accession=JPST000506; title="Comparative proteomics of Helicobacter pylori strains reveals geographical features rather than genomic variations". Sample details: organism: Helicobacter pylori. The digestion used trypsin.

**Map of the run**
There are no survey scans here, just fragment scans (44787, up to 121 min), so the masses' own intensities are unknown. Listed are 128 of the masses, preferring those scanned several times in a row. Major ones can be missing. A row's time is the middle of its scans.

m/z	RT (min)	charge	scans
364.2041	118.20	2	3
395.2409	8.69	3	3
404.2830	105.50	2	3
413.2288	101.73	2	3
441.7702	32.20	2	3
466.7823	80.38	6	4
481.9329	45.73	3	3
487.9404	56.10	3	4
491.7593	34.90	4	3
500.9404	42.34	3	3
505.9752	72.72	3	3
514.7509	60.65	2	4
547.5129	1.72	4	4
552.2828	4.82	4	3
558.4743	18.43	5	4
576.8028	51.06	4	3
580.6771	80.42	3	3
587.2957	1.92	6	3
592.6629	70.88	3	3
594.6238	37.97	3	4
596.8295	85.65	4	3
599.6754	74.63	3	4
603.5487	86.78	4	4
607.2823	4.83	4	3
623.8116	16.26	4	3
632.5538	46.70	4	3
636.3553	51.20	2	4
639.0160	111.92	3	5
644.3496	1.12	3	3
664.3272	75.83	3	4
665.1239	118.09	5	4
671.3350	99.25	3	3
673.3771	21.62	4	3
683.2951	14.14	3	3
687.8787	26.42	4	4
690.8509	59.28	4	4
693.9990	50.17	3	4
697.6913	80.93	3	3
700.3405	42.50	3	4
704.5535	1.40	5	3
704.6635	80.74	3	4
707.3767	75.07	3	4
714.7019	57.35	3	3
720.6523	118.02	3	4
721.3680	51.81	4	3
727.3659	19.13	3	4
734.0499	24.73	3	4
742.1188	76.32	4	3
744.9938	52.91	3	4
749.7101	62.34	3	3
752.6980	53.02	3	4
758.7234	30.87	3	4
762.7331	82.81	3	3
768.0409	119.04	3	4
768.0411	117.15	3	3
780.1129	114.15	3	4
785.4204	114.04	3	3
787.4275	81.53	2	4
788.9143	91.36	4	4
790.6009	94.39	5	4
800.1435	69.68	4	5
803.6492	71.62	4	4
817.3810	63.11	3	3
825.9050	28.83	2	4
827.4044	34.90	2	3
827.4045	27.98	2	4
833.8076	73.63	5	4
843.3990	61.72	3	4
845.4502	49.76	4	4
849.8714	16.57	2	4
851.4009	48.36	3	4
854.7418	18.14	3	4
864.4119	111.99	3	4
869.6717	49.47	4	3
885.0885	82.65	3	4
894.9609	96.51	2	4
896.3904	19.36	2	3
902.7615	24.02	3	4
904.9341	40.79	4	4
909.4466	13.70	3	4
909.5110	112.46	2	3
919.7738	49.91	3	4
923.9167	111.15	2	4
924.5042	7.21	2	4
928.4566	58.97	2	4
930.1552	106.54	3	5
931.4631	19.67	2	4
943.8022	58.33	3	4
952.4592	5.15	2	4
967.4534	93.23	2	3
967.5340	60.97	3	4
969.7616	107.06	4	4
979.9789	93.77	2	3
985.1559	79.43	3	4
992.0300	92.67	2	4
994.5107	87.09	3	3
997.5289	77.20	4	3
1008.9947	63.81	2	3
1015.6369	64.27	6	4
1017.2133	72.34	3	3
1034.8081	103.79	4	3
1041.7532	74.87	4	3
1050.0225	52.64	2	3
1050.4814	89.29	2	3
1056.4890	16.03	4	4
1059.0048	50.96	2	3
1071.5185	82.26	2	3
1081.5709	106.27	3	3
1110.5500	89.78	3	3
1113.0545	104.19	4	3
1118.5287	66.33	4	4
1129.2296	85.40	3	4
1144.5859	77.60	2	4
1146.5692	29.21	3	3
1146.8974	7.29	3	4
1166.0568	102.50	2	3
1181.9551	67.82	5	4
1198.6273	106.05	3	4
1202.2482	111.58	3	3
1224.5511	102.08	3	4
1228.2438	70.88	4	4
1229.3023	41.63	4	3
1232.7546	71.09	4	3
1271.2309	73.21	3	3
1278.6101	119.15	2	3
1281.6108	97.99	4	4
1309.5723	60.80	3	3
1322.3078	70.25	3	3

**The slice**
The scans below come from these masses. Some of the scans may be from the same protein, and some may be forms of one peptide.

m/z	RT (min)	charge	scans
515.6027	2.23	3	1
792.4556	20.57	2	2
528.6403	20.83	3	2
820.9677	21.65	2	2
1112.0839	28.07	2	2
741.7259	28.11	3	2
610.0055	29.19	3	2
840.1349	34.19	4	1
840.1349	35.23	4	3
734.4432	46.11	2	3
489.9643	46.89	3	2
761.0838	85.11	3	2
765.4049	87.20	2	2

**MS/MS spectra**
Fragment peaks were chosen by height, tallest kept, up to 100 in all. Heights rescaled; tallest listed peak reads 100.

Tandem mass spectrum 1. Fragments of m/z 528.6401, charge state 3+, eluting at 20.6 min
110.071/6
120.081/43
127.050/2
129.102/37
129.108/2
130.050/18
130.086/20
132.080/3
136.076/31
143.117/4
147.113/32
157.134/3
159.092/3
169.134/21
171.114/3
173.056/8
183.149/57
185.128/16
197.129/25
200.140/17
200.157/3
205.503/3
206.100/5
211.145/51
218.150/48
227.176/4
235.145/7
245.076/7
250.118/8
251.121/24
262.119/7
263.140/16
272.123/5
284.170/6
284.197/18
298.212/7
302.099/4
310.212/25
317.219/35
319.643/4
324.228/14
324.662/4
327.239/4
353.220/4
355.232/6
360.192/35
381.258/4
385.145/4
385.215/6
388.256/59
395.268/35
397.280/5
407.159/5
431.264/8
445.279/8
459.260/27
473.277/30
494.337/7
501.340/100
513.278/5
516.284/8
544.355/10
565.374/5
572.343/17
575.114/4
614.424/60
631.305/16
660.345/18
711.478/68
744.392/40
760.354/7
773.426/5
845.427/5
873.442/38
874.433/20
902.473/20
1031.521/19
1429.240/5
Ion assignments:
ion	m/z
y1 +K	147.113
y2 +A	218.150
y3 +V	317.219
y4 +A	388.256
y5 +L	501.340
y6 +L	614.424
y7 +P	711.478
b2 +LP	211.145
b3 +V	310.212
b4 +Y	473.277
b5 +V	572.343
b7 +GD	744.392
b8 +E	873.442
y1-H2O	129.102
y1-NH3	130.086
y2-H2O	200.140
a2	183.149
a4	445.279
a5	544.355
int AV-CO	143.117
int LA-CO	157.134
int PV-CO	169.134
int AV	171.114
int GD	173.056
int LA	185.128
int PV	197.129
int LL	227.176
int VY-CO	235.145
int DE	245.076
int VY	263.140
int VGD	272.123
int LAV	284.197
int LLA	298.212
int GDE	302.099
int PLL	324.228
int LAVA	355.232
int PVY	360.192
int PLLA	395.268
int LLAV	397.280
int PVYV	459.260
int PLLAV	494.337
int PVYVG	516.284
int PLLAVA	565.374
int PVYVGD	631.305
immonium Y	136.076
b8 isotope	874.433
Peptide call: LPVYVGDEPLLAVAK
Conf.: 0.99
From: Cell shape-determining protein MreB (mreB, A0A2A6WC03)

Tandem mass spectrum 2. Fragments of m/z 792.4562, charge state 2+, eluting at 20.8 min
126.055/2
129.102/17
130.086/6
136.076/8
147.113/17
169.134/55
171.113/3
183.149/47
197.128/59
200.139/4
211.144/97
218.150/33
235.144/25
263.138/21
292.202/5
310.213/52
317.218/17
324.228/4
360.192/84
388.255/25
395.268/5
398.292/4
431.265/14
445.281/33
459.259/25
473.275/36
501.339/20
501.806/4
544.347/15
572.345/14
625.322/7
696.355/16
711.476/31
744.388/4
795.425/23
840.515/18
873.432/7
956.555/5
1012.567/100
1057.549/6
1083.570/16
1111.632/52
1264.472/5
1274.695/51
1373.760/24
Same neutral mass as scan 1, in a different charge state and at about the same time. The peaks in common include that scan's b7, b8, y1, y2, y3, y4, y5 and y7.
Ion assignments:
ion	m/z
y1 +K	147.113
y2 +A	218.150
y3 +V	317.218
y4 +A	388.255
y5 +L	501.339
y7 +PL	711.476
y8 +E	840.515
y10 +GD	1012.567
y11 +V	1111.632
y12 +Y	1274.695
y13 +V	1373.760
b2 +LP	211.144
b3 +V	310.213
b4 +Y	473.275
b5 +V	572.345
b7 +GD	744.388
b8 +E	873.432
b10 +PL	1083.570
y1-H2O	129.102
y1-NH3	130.086
y2-H2O	200.139
b3-H2O	292.202
a2	183.149
a4	445.281
a5	544.347
int PV-CO	169.134
int AV	171.113
int PV	197.128
int VY-CO	235.144
int VY	263.138
int PLL	324.228
int PVY	360.192
int PLLA	395.268
int PVYV	459.259
immonium Y	136.076
Peptide call: LPVYVGDEPLLAVAK
Conf.: 0.99
From: Cell shape-determining protein MreB (mreB, A0A2A6WC03)

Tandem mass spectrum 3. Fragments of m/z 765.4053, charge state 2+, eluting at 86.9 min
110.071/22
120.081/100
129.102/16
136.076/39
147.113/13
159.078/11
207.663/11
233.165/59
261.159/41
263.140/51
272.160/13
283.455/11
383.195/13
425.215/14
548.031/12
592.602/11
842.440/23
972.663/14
Ion assignments:
ion	m/z
y1 +K	147.113
y7	842.440
b2 +LF	261.159
y1-H2O	129.102
a2	233.165
int SA	159.078
int SAL	272.160
immonium F	120.081
immonium Y	136.076
Peptide call: LFENALFSALYNK
Conf.: 0.90
From: DNA replication regulator family protein (HK440_06830, A0AAE7ASE3)

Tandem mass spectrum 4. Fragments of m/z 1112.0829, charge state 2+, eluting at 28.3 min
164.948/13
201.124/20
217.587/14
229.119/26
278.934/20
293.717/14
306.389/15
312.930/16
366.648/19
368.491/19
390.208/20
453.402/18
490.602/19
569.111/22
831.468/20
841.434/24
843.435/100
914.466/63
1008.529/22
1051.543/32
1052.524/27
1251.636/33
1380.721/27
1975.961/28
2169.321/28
Ion assignments:
ion	m/z
y3 +NTR	390.208
y7	843.435
y8 +A	914.466
y9 +H	1051.543
y11 +SI	1251.636
b2 +DL	229.119
b13	1380.721
b8-H2O	841.434
a2	201.124
Peptide call: DLLTTSDIISIHAPLNENTR
Conf.: 0.90
From: D-3-phosphoglycerate dehydrogenase (A0A6F8E8B2)

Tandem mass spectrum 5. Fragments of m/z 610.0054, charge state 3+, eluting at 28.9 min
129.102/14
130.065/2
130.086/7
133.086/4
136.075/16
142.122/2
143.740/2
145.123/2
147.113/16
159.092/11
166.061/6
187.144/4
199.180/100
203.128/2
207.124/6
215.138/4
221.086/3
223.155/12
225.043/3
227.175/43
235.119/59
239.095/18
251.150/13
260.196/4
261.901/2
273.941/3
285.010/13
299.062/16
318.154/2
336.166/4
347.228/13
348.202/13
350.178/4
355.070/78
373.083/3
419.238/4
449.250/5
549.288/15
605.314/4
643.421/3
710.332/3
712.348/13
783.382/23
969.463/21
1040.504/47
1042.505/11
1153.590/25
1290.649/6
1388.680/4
Ion assignments:
ion	m/z
y1 +K	147.113
y2 +L	260.196
y3 +S	347.228
y5 +SD	549.288
y6 +Y	712.348
y7 +A	783.382
y8 +W	969.463
y9 +A	1040.504
y10 +I	1153.590
y11 +H	1290.649
b2 +LL	227.175
y1-H2O	129.102
y1-NH3	130.086
a2	199.180
int LT-CO	187.144
int PH-CO	207.124
int LT	215.138
int HI-CO	223.155
int PH	235.119
int HI	251.150
int TPH-H2O	318.154
int TPH	336.166
int PHI	348.202
int PHIA	419.238
int LTPH	449.250
int PHIAW	605.314
immonium Y	136.075
immonium W	159.092
Peptide call: LLLTPHIAWAYSDSLK
Conf.: 0.99
From: D-3-phosphoglycerate dehydrogenase (A0A6F8E8B2)

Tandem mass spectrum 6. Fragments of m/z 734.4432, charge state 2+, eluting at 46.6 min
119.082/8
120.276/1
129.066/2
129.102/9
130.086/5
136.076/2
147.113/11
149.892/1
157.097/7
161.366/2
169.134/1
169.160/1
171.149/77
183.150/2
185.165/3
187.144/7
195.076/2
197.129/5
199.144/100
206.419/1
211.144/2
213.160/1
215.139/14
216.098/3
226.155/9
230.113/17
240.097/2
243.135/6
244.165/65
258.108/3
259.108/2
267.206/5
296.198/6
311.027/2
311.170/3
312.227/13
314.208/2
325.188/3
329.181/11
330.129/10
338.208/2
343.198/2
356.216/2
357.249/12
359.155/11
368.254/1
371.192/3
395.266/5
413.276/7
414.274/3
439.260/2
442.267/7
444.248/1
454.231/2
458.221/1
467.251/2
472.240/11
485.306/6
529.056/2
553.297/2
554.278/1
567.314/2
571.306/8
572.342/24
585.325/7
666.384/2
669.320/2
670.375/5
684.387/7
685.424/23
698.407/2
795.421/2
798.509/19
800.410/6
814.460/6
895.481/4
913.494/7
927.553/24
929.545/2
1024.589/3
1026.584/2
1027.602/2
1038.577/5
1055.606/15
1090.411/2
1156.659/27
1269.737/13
Ion assignments:
ion	m/z
y1 +K	147.113
y2 +P	244.165
y3 +L	357.249
y4 +Q	485.306
y5 +S	572.342
y6 +L	685.424
y7 +I	798.509
y8 +E	927.553
y9 +Q	1055.606
y10 +T	1156.659
y11 +I	1269.737
b2 +VV	199.144
b3 +I	312.227
b4 +T	413.276
b6 +QE	670.375
y1-H2O	129.102
y1-NH3	130.086
y2-H2O	226.155
y9-NH3	1038.577
b4-H2O	395.266
a2	171.149
int LP-CO	183.150
int VI-CO	185.165
int IT-CO	187.144
int IT-H2O	197.129
int LP	211.144
int VI	213.160
int IT	215.139
int SQ	216.098
int TQ	230.113
int QE-H2O	240.097
int EI	243.135
int QE	258.108
int VIT-H2O	296.198
int LSQ-H2O	311.170
int VIT	314.208
int ITQ-H2O	325.188
int LSQ	329.181
int EIL-H2O	338.208
int ITQ	343.198
int EIL	356.216
int TQE	359.155
int QEI	371.192
int VITQ	442.267
int ITQE	472.240
b4 isotope	414.274
Peptide call: VVITQEILSQLPK
Conf.: 0.99
From: D-3-phosphoglycerate dehydrogenase (A0A6F8E8B2)

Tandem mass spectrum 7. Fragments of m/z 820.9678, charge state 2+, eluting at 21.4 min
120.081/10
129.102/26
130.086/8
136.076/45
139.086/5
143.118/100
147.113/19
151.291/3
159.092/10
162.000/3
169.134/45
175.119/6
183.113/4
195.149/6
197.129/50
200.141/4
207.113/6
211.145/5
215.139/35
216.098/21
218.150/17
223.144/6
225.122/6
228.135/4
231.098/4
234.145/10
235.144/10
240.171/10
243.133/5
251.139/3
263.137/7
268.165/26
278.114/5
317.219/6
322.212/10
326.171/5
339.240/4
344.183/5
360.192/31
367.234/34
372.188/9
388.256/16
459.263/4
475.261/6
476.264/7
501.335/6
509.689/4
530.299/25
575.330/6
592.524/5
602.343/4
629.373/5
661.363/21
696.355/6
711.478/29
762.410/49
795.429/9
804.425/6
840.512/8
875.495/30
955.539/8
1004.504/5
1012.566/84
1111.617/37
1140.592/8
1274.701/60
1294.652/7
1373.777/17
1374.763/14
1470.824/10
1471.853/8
Against scan 1, the neutral mass is about 57.02 Da heavier. Shared peaks include that scan's y1, y2, y3, y4, y5 and y7. Shifted by that mass: that scan's b2 to 268.165, b3 to 367.234, b4 to 530.299, b5 to 629.373.
Ion assignments:
ion	m/z
y1 +K	147.113
y2 +A	218.150
y3 +V	317.219
y4 +A	388.256
y5 +L	501.335
y7 +PL	711.478
y8 +E	840.512
y9 +D	955.539
y10 +G	1012.566
y12 +YV	1274.701
y13 +V	1373.777
y14 +P	1470.824
b2 +[Carbamidomethyl]-LP	268.165
b3 +V	367.234
b4 +Y	530.299
b5 +V	629.373
b10	1140.592
y1-H2O	129.102
y1-NH3	130.086
y2-H2O	200.141
a1	143.118
a2	240.171
a3	339.240
int PV-CO	169.134
int PV	197.129
int PL	211.145
int VY-CO	235.144
int VY	263.137
int PVY	360.192
int PVYV	459.263
immonium Y	136.076
y13 isotope	1374.763
Peptide call: [Carbamidomethyl]-LPVYVGDEPLLAVAK
Conf.: 0.80
From: Cell shape-determining protein MreB (mreB, A0A2A6WC03), if the peptide is right

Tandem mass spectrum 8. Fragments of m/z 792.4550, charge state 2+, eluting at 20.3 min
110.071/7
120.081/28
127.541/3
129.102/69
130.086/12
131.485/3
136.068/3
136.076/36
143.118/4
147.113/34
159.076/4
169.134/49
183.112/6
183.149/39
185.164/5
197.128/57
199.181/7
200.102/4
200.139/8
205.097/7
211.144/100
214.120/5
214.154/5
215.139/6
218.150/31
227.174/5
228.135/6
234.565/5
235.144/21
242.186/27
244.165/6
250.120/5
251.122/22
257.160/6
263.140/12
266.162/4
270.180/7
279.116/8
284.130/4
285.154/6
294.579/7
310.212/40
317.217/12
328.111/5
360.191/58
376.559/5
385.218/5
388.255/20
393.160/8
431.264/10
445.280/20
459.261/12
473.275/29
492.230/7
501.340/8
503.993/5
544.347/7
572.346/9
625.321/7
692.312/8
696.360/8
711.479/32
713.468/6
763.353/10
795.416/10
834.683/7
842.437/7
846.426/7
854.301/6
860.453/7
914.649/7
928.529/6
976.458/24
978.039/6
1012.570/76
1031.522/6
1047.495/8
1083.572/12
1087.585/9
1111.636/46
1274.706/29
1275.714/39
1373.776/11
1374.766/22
The same precursor as scan 2. Recurring here: scan 2's y3, y4, y5, y7, y10, y11, y12 and y13.
Ion assignments:
ion	m/z
y1 +K	147.113
y2 +A	218.150
y3 +V	317.217
y4 +A	388.255
y5 +L	501.340
y7 +PL	711.479
y10 +GDE	1012.570
y11 +V	1111.636
y12 +Y	1274.706
y13 +V	1373.776
b2 +LP	211.144
b3 +V	310.212
b4 +Y	473.275
b5 +V	572.346
b10	1083.572
y1-H2O	129.102
y1-NH3	130.086
y2-H2O	200.139
a2	183.149
a4	445.280
a5	544.347
int PV-CO	169.134
int PV	197.128
int LL-CO	199.181
int LL	227.174
int VY-CO	235.144
int VY	263.140
int PVY	360.191
int PVYV	459.261
immonium Y	136.076
y12 isotope	1275.714
Peptide call: LPVYVGDEPLLAVAK
Conf.: 0.99
From: Cell shape-determining protein MreB (mreB, A0A2A6WC03)

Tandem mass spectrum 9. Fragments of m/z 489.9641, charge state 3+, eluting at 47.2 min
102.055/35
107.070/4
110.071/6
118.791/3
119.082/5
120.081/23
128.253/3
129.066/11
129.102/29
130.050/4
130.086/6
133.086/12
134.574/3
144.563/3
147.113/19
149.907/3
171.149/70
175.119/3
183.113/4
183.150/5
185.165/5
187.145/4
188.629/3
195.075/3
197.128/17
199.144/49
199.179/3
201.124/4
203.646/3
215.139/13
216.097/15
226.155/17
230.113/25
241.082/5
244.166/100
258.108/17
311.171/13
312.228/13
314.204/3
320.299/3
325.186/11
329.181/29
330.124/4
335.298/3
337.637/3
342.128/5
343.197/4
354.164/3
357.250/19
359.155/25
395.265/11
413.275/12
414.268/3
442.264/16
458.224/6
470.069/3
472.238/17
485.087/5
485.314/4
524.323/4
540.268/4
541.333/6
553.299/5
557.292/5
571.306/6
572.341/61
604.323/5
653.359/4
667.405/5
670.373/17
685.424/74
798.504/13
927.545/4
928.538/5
The same neutral mass as scan 6, in a different charge state. Recurring here: that scan's b6, y1, y2, y3, y5, y6, y7 and y8.
Ion assignments:
ion	m/z
y1 +K	147.113
y2 +P	244.166
y3 +L	357.250
y5 +SQ	572.341
y6 +L	685.424
y7 +I	798.504
y8 +E	927.545
b2 +VV	199.144
b3 +I	312.228
b4 +T	413.275
b5 +Q	541.333
b6 +E	670.373
y1-H2O	129.102
y1-NH3	130.086
y2-H2O	226.155
b4-H2O	395.265
a2	171.149
int LS-H2O	183.113
int IT-CO	187.145
int IT-H2O	197.128
int LS	201.124
int IT	215.139
int SQ	216.097
int TQ	230.113
int QE	258.108
int LSQ-H2O	311.171
int VIT	314.204
int ITQ-H2O	325.186
int LSQ	329.181
int ITQ	343.197
int TQE	359.155
int VITQ	442.264
int ITQE	472.238
immonium E	102.055
Peptide call: VVITQEILSQLPK
Conf.: 0.99
From: D-3-phosphoglycerate dehydrogenase (A0A6F8E8B2)

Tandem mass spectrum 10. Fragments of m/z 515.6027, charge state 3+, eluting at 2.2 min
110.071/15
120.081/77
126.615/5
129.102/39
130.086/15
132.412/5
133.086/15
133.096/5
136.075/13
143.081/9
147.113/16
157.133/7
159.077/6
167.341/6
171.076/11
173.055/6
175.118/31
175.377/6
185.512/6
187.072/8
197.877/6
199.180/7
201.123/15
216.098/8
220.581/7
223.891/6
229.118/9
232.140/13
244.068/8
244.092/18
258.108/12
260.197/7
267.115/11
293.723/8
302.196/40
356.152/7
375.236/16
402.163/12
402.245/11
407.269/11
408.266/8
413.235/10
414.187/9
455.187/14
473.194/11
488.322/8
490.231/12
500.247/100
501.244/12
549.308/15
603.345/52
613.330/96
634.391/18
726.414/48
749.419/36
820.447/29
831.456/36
Ion assignments:
ion	m/z
y1 +R	175.118
y3 +LS	375.236
y4 +L	488.322
y5 +D	603.345
y7 +DL	831.456
b2 +[Carbamidomethyl]-GT	216.098
b4 +GE	402.163
b5 +A	473.194
b5-H2O	455.187
Peptide call: [Carbamidomethyl]-GTGEAIQDLDLLSR
Conf.: 0.40
Close rivals: GTGE[Carbamidomethyl]AIQDLDLLSR 0.25
Localization is not certain.
From: Cell shape-determining protein MreB (mreB, A0A2A6WC03), if the peptide is right

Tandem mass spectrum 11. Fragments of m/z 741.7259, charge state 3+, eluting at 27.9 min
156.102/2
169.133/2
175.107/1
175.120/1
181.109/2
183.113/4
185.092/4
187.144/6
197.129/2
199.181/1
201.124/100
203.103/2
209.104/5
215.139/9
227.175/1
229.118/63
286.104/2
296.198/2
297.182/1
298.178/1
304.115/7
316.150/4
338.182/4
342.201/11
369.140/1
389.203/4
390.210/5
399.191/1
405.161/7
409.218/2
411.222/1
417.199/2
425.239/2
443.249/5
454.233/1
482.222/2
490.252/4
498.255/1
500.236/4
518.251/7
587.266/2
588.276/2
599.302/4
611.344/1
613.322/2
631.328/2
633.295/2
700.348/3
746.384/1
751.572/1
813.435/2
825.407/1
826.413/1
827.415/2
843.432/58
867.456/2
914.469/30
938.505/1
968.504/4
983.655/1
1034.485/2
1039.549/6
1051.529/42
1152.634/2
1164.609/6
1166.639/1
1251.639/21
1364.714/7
Same neutral mass as scan 4, in a different charge state and at about the same time. Shared peaks include scan 4's b2, y3, y7, y8, y9 and y11.
Ion assignments:
ion	m/z
y1 +R	175.120
y3 +NT	390.210
y5 +NE	633.295
y7 +PL	843.432
y8 +A	914.469
y9 +H	1051.529
y10 +I	1164.609
y11 +S	1251.639
y12 +I	1364.714
b2 +DL	229.118
b3 +L	342.201
b4 +T	443.249
b6 +TS	631.328
y7-NH3	826.413
b4-H2O	425.239
b6-H2O	613.322
a2	201.124
int TT-CO	175.107
int HA-CO	181.109
int TT-H2O	185.092
int LT-CO	187.144
int LT-H2O	197.129
int LL-CO	199.181
int TT	203.103
int HA	209.104
int LT	215.139
int LL	227.175
int TSD-H2O	286.104
int TSD	304.115
int SDI	316.150
int SIH	338.182
int TTSD	405.161
int SIHA	409.218
int TSDI	417.199
int PLNE	454.233
Peptide call: DLLTTSDIISIHAPLNENTR
Conf.: 0.99
From: D-3-phosphoglycerate dehydrogenase (A0A6F8E8B2)

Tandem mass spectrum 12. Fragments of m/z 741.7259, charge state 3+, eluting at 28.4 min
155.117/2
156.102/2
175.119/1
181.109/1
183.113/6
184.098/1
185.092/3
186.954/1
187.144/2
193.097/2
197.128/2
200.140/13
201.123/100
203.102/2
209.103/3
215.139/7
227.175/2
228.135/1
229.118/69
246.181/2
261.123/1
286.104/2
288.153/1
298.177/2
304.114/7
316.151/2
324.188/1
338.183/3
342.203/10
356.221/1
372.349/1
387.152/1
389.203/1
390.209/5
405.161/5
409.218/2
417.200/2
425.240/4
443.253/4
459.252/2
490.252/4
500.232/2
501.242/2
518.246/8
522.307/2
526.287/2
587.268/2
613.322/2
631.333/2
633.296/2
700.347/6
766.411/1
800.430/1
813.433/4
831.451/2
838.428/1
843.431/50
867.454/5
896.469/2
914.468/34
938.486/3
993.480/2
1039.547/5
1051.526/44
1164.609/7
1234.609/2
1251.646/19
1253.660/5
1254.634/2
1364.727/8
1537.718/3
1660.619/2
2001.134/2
The same precursor as scan 11. The peaks in common include that scan's y3, y5, y7, y8, y9, y10, y11 and y12.
Ion assignments:
ion	m/z
y1 +R	175.119
y3 +NT	390.209
y5 +NE	633.296
y7 +PL	843.431
y8 +A	914.468
y9 +H	1051.526
y10 +I	1164.609
y11 +S	1251.646
y12 +I	1364.727
b2 +DL	229.118
b3 +L	342.203
b4 +T	443.253
b6 +TS	631.333
y4-H2O	501.242
y11-NH3	1234.609
b3-H2O	324.188
b4-H2O	425.240
b6-H2O	613.322
a2	201.123
int HA-CO	181.109
int TT-H2O	185.092
int LT-CO	187.144
int LT-H2O	197.128
int LN-CO	200.140
int TT	203.102
int HA	209.103
int LT	215.139
int LL	227.175
int LN	228.135
int TSD-H2O	286.104
int TSD	304.114
int SDI	316.151
int SIH	338.183
int TTSD	405.161
int SIHA	409.218
int TSDI	417.200
Peptide call: DLLTTSDIISIHAPLNENTR
Conf.: 0.99
From: D-3-phosphoglycerate dehydrogenase (A0A6F8E8B2)

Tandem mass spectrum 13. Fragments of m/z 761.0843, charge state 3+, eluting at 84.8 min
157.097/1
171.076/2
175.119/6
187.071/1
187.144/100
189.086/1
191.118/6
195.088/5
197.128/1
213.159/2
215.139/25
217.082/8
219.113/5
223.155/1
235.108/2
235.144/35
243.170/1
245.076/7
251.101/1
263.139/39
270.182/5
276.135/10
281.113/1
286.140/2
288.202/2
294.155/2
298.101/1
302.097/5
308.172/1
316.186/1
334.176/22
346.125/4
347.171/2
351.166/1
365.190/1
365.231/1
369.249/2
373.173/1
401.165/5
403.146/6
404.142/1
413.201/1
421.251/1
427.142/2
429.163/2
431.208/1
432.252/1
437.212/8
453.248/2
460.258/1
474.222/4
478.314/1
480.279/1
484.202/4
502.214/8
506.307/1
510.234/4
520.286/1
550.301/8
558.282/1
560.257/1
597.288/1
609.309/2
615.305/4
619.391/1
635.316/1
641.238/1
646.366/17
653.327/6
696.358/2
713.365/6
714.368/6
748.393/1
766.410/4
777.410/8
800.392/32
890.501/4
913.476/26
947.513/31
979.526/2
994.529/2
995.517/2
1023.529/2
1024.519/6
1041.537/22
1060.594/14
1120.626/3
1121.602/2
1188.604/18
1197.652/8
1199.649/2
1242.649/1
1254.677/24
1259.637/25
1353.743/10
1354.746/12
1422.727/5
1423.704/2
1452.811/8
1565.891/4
Ion assignments:
ion	m/z
y1 +R	175.119
y3 +FV	421.251
y5 +PQ	646.366
y6 +M	777.410
y7 +L	890.501
y8 +G	947.513
y9 +I	1060.594
y10 +H	1197.652
y11 +G	1254.677
y12 +V	1353.743
y13 +V	1452.811
y14 +I	1565.891
b2 +TL	215.139
b3 +T	316.186
b4 +D	431.208
b5 +E	560.257
b2-H2O	197.128
b4-H2O	413.201
b19-H2O++	995.517
a2	187.144
int GVI	270.182
int EGV	286.140
int VGH	294.155
int DEG	302.097
int GHI	308.172
int TDE	346.125
int GHIG	365.190
int GVIV	369.249
int DEGV	401.165
int TDEG	403.146
y12 isotope	1354.746
Peptide call: TLTDEGVIVVGHIGLMPQFVR
Conf.: 0.99
From: 3-methyl-2-oxobutanoate hydroxymethyltransferase (panB, A0ABD7CBD5)

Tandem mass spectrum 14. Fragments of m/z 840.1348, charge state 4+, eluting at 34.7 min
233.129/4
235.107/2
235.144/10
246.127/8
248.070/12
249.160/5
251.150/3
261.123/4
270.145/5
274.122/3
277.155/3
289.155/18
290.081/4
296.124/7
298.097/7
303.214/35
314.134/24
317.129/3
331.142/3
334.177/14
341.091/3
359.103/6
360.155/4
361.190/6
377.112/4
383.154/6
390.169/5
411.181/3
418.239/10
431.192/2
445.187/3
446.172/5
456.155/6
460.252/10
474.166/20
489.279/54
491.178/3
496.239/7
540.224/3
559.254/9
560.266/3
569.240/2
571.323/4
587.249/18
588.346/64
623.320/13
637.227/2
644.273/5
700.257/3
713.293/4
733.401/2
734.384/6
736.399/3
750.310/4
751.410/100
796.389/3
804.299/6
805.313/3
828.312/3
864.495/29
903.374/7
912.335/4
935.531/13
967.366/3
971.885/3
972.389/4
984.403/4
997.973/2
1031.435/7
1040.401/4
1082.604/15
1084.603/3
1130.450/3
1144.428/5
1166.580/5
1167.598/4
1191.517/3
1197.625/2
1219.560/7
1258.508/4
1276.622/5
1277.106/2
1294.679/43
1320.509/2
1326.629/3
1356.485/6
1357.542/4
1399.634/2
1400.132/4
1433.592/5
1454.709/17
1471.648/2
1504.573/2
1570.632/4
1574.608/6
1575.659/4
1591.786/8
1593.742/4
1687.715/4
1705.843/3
Ion assignments:
ion	m/z
y2 +RK	303.214
y3 +D	418.239
y4 +A	489.279
y5 +V	588.346
y6 +Y	751.410
y7 +I	864.495
y8 +A	935.531
y9 +F	1082.604
y10 +D	1197.625
y11 +P	1294.679
y12 +C[Carbamidomethyl]	1454.709
y13++ +H	796.389
y20++	1219.560
y23++ +SC[Carbamidomethyl]I	1399.634
b3 +VAY	334.177
b5 +PE	560.266
y5-NH3	571.323
y6-H2O	733.401
y6-NH3	734.384
int YP-CO	233.129
int AY	235.107
int C[Carbamidomethyl]I-CO	246.127
int SC[Carbamidomethyl]	248.070
int IY-CO	249.160
int LH	251.150
int YP	261.123
int C[Carbamidomethyl]I	274.122
int IY	277.155
int C[Carbamidomethyl]E	290.081
int PES-H2O	296.124
int HC[Carbamidomethyl]	298.097
int PES	314.134
int GC[Carbamidomethyl]V	317.129
int C[Carbamidomethyl]IG	331.142
int ESC[Carbamidomethyl]-H2O	359.103
int PDF	360.155
int ESC[Carbamidomethyl]	377.112
int YPE	390.169
int LHC[Carbamidomethyl]	411.181
int PDFA	431.192
int GC[Carbamidomethyl]VQ	445.187
int PESC[Carbamidomethyl]	474.166
int C[Carbamidomethyl]IGC[Carbamidomethyl]	491.178
int C[Carbamidomethyl]ELH	540.224
int PESC[Carbamidomethyl]I	587.249
int PESC[Carbamidomethyl]IG	644.273
y23++ isotope	1400.132
Peptide call: VAYPESC[Carbamidomethyl]IGC[Carbamidomethyl]VQC[Carbamidomethyl]ELHC[Carbamidomethyl]PDFAIYVADRK
Conf.: 0.99
From: 4Fe-4S dicluster domain-containing protein (EC547_02945, A0A024C430)

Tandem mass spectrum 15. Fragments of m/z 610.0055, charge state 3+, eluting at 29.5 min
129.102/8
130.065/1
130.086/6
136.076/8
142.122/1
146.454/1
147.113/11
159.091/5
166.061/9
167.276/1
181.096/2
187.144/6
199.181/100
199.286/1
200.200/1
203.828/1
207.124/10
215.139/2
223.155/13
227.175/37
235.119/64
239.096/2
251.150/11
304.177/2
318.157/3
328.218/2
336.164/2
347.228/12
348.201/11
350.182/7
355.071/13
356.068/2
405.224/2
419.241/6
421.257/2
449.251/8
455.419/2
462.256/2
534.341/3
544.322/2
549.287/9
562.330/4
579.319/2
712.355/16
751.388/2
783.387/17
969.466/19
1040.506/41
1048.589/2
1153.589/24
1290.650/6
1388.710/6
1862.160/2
The same precursor as scan 5. Shared peaks include scan 5's y3, y5, y6, y7, y8, y9, y10 and y11.
Ion assignments:
ion	m/z
y1 +K	147.113
y3 +SL	347.228
y4 +D	462.256
y5 +S	549.287
y6 +Y	712.355
y7 +A	783.387
y8 +W	969.466
y9 +A	1040.506
y10 +I	1153.589
y11 +H	1290.650
b2 +LL	227.175
y1-H2O	129.102
y1-NH3	130.086
a2	199.181
int LT-CO	187.144
int PH-CO	207.124
int LT	215.139
int HI-CO	223.155
int PH	235.119
int HI	251.150
int TPH-H2O	318.157
int LLT	328.218
int TPH	336.164
int PHI	348.201
int PHIA	419.241
int LTPH	449.251
immonium Y	136.076
immonium W	159.091
Peptide call: LLLTPHIAWAYSDSLK
Conf.: 0.99
From: D-3-phosphoglycerate dehydrogenase (A0A6F8E8B2)

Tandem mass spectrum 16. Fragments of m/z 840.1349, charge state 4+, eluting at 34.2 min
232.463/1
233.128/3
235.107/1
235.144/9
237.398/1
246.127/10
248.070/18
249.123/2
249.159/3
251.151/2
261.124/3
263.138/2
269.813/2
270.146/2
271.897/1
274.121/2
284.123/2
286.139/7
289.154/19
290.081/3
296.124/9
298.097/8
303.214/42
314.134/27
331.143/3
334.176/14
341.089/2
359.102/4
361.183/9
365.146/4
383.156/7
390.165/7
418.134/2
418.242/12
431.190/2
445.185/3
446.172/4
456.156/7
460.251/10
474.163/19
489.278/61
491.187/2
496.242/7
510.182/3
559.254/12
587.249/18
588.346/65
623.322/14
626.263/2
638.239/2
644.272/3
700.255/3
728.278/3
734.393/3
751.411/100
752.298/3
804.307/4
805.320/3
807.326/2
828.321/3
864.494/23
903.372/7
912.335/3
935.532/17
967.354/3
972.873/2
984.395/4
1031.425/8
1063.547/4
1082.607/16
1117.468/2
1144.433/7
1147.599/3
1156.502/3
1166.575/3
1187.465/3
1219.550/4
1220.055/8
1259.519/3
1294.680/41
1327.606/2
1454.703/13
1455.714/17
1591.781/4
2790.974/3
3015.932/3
Same precursor as scan 14. Shared peaks include that scan's y5, y6, y7, y8, y9, y11, y12 and y20++.
Ion assignments:
ion	m/z
y2 +RK	303.214
y3 +D	418.242
y4 +A	489.278
y5 +V	588.346
y6 +Y	751.411
y7 +I	864.494
y8 +A	935.532
y9 +F	1082.607
y11 +PD	1294.680
y12 +C[Carbamidomethyl]	1454.703
y13 +H	1591.781
y20++	1219.550
b3 +VAY	334.176
b7	807.326
int YP-CO	233.128
int AY	235.107
int YV-CO	235.144
int C[Carbamidomethyl]I-CO	246.127
int SC[Carbamidomethyl]	248.070
int LH	251.151
int YP	261.124
int YV	263.138
int C[Carbamidomethyl]I	274.121
int VAD	286.139
int C[Carbamidomethyl]E	290.081
int PES-H2O	296.124
int HC[Carbamidomethyl]	298.097
int PES	314.134
int C[Carbamidomethyl]IG	331.143
int YPE	390.165
int QC[Carbamidomethyl]E	418.134
int PDFA	431.190
int GC[Carbamidomethyl]VQ	445.185
int PESC[Carbamidomethyl]	474.163
int HC[Carbamidomethyl]PD	510.182
int PESC[Carbamidomethyl]I	587.249
int PESC[Carbamidomethyl]IG	644.272
y20++ isotope	1220.055
y12 isotope	1455.714
Peptide call: VAYPESC[Carbamidomethyl]IGC[Carbamidomethyl]VQC[Carbamidomethyl]ELHC[Carbamidomethyl]PDFAIYVADRK
Conf.: 0.99
From: 4Fe-4S dicluster domain-containing protein (EC547_02945, A0A024C430)

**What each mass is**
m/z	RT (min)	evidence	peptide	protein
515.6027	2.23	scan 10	[Carbamidomethyl]-GTGEAIQDLDLLSR (only a guess)	mreB, if the peptide is right
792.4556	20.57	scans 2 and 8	LPVYVGDEPLLAVAK	mreB
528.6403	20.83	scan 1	LPVYVGDEPLLAVAK	mreB
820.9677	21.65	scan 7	[Carbamidomethyl]-LPVYVGDEPLLAVAK (uncertain)	mreB, if the peptide is right
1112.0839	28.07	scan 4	DLLTTSDIISIHAPLNENTR	D-3-phosphoglycerate dehydrogenase (A0A6F8E8B2)
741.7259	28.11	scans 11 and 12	DLLTTSDIISIHAPLNENTR	D-3-phosphoglycerate dehydrogenase (A0A6F8E8B2)
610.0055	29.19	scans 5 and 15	LLLTPHIAWAYSDSLK	D-3-phosphoglycerate dehydrogenase (A0A6F8E8B2)
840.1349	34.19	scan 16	VAYPESC[Carbamidomethyl]IGC[Carbamidomethyl]VQC[Carbamidomethyl]ELHC[Carbamidomethyl]PDFAIYVADRK	4Fe-4S dicluster domain-containing protein (A0A024C430)
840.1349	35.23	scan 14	VAYPESC[Carbamidomethyl]IGC[Carbamidomethyl]VQC[Carbamidomethyl]ELHC[Carbamidomethyl]PDFAIYVADRK	4Fe-4S dicluster domain-containing protein (A0A024C430)
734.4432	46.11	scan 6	VVITQEILSQLPK	D-3-phosphoglycerate dehydrogenase (A0A6F8E8B2)
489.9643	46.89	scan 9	VVITQEILSQLPK	D-3-phosphoglycerate dehydrogenase (A0A6F8E8B2)
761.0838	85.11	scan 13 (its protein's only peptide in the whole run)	TLTDEGVIVVGHIGLMPQFVR	panB (rests on one peptide)
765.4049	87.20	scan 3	LFENALFSALYNK	DNA replication regulator family protein (A0AAE7ASE3)

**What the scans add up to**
- Scans 4, 5, 6, 9, 11, 12 and 15: 3 peptides of D-3-phosphoglycerate dehydrogenase (A0A6F8E8B2). These scans cover residues 55-67, 195-214 and 281-296 of its 314 residues.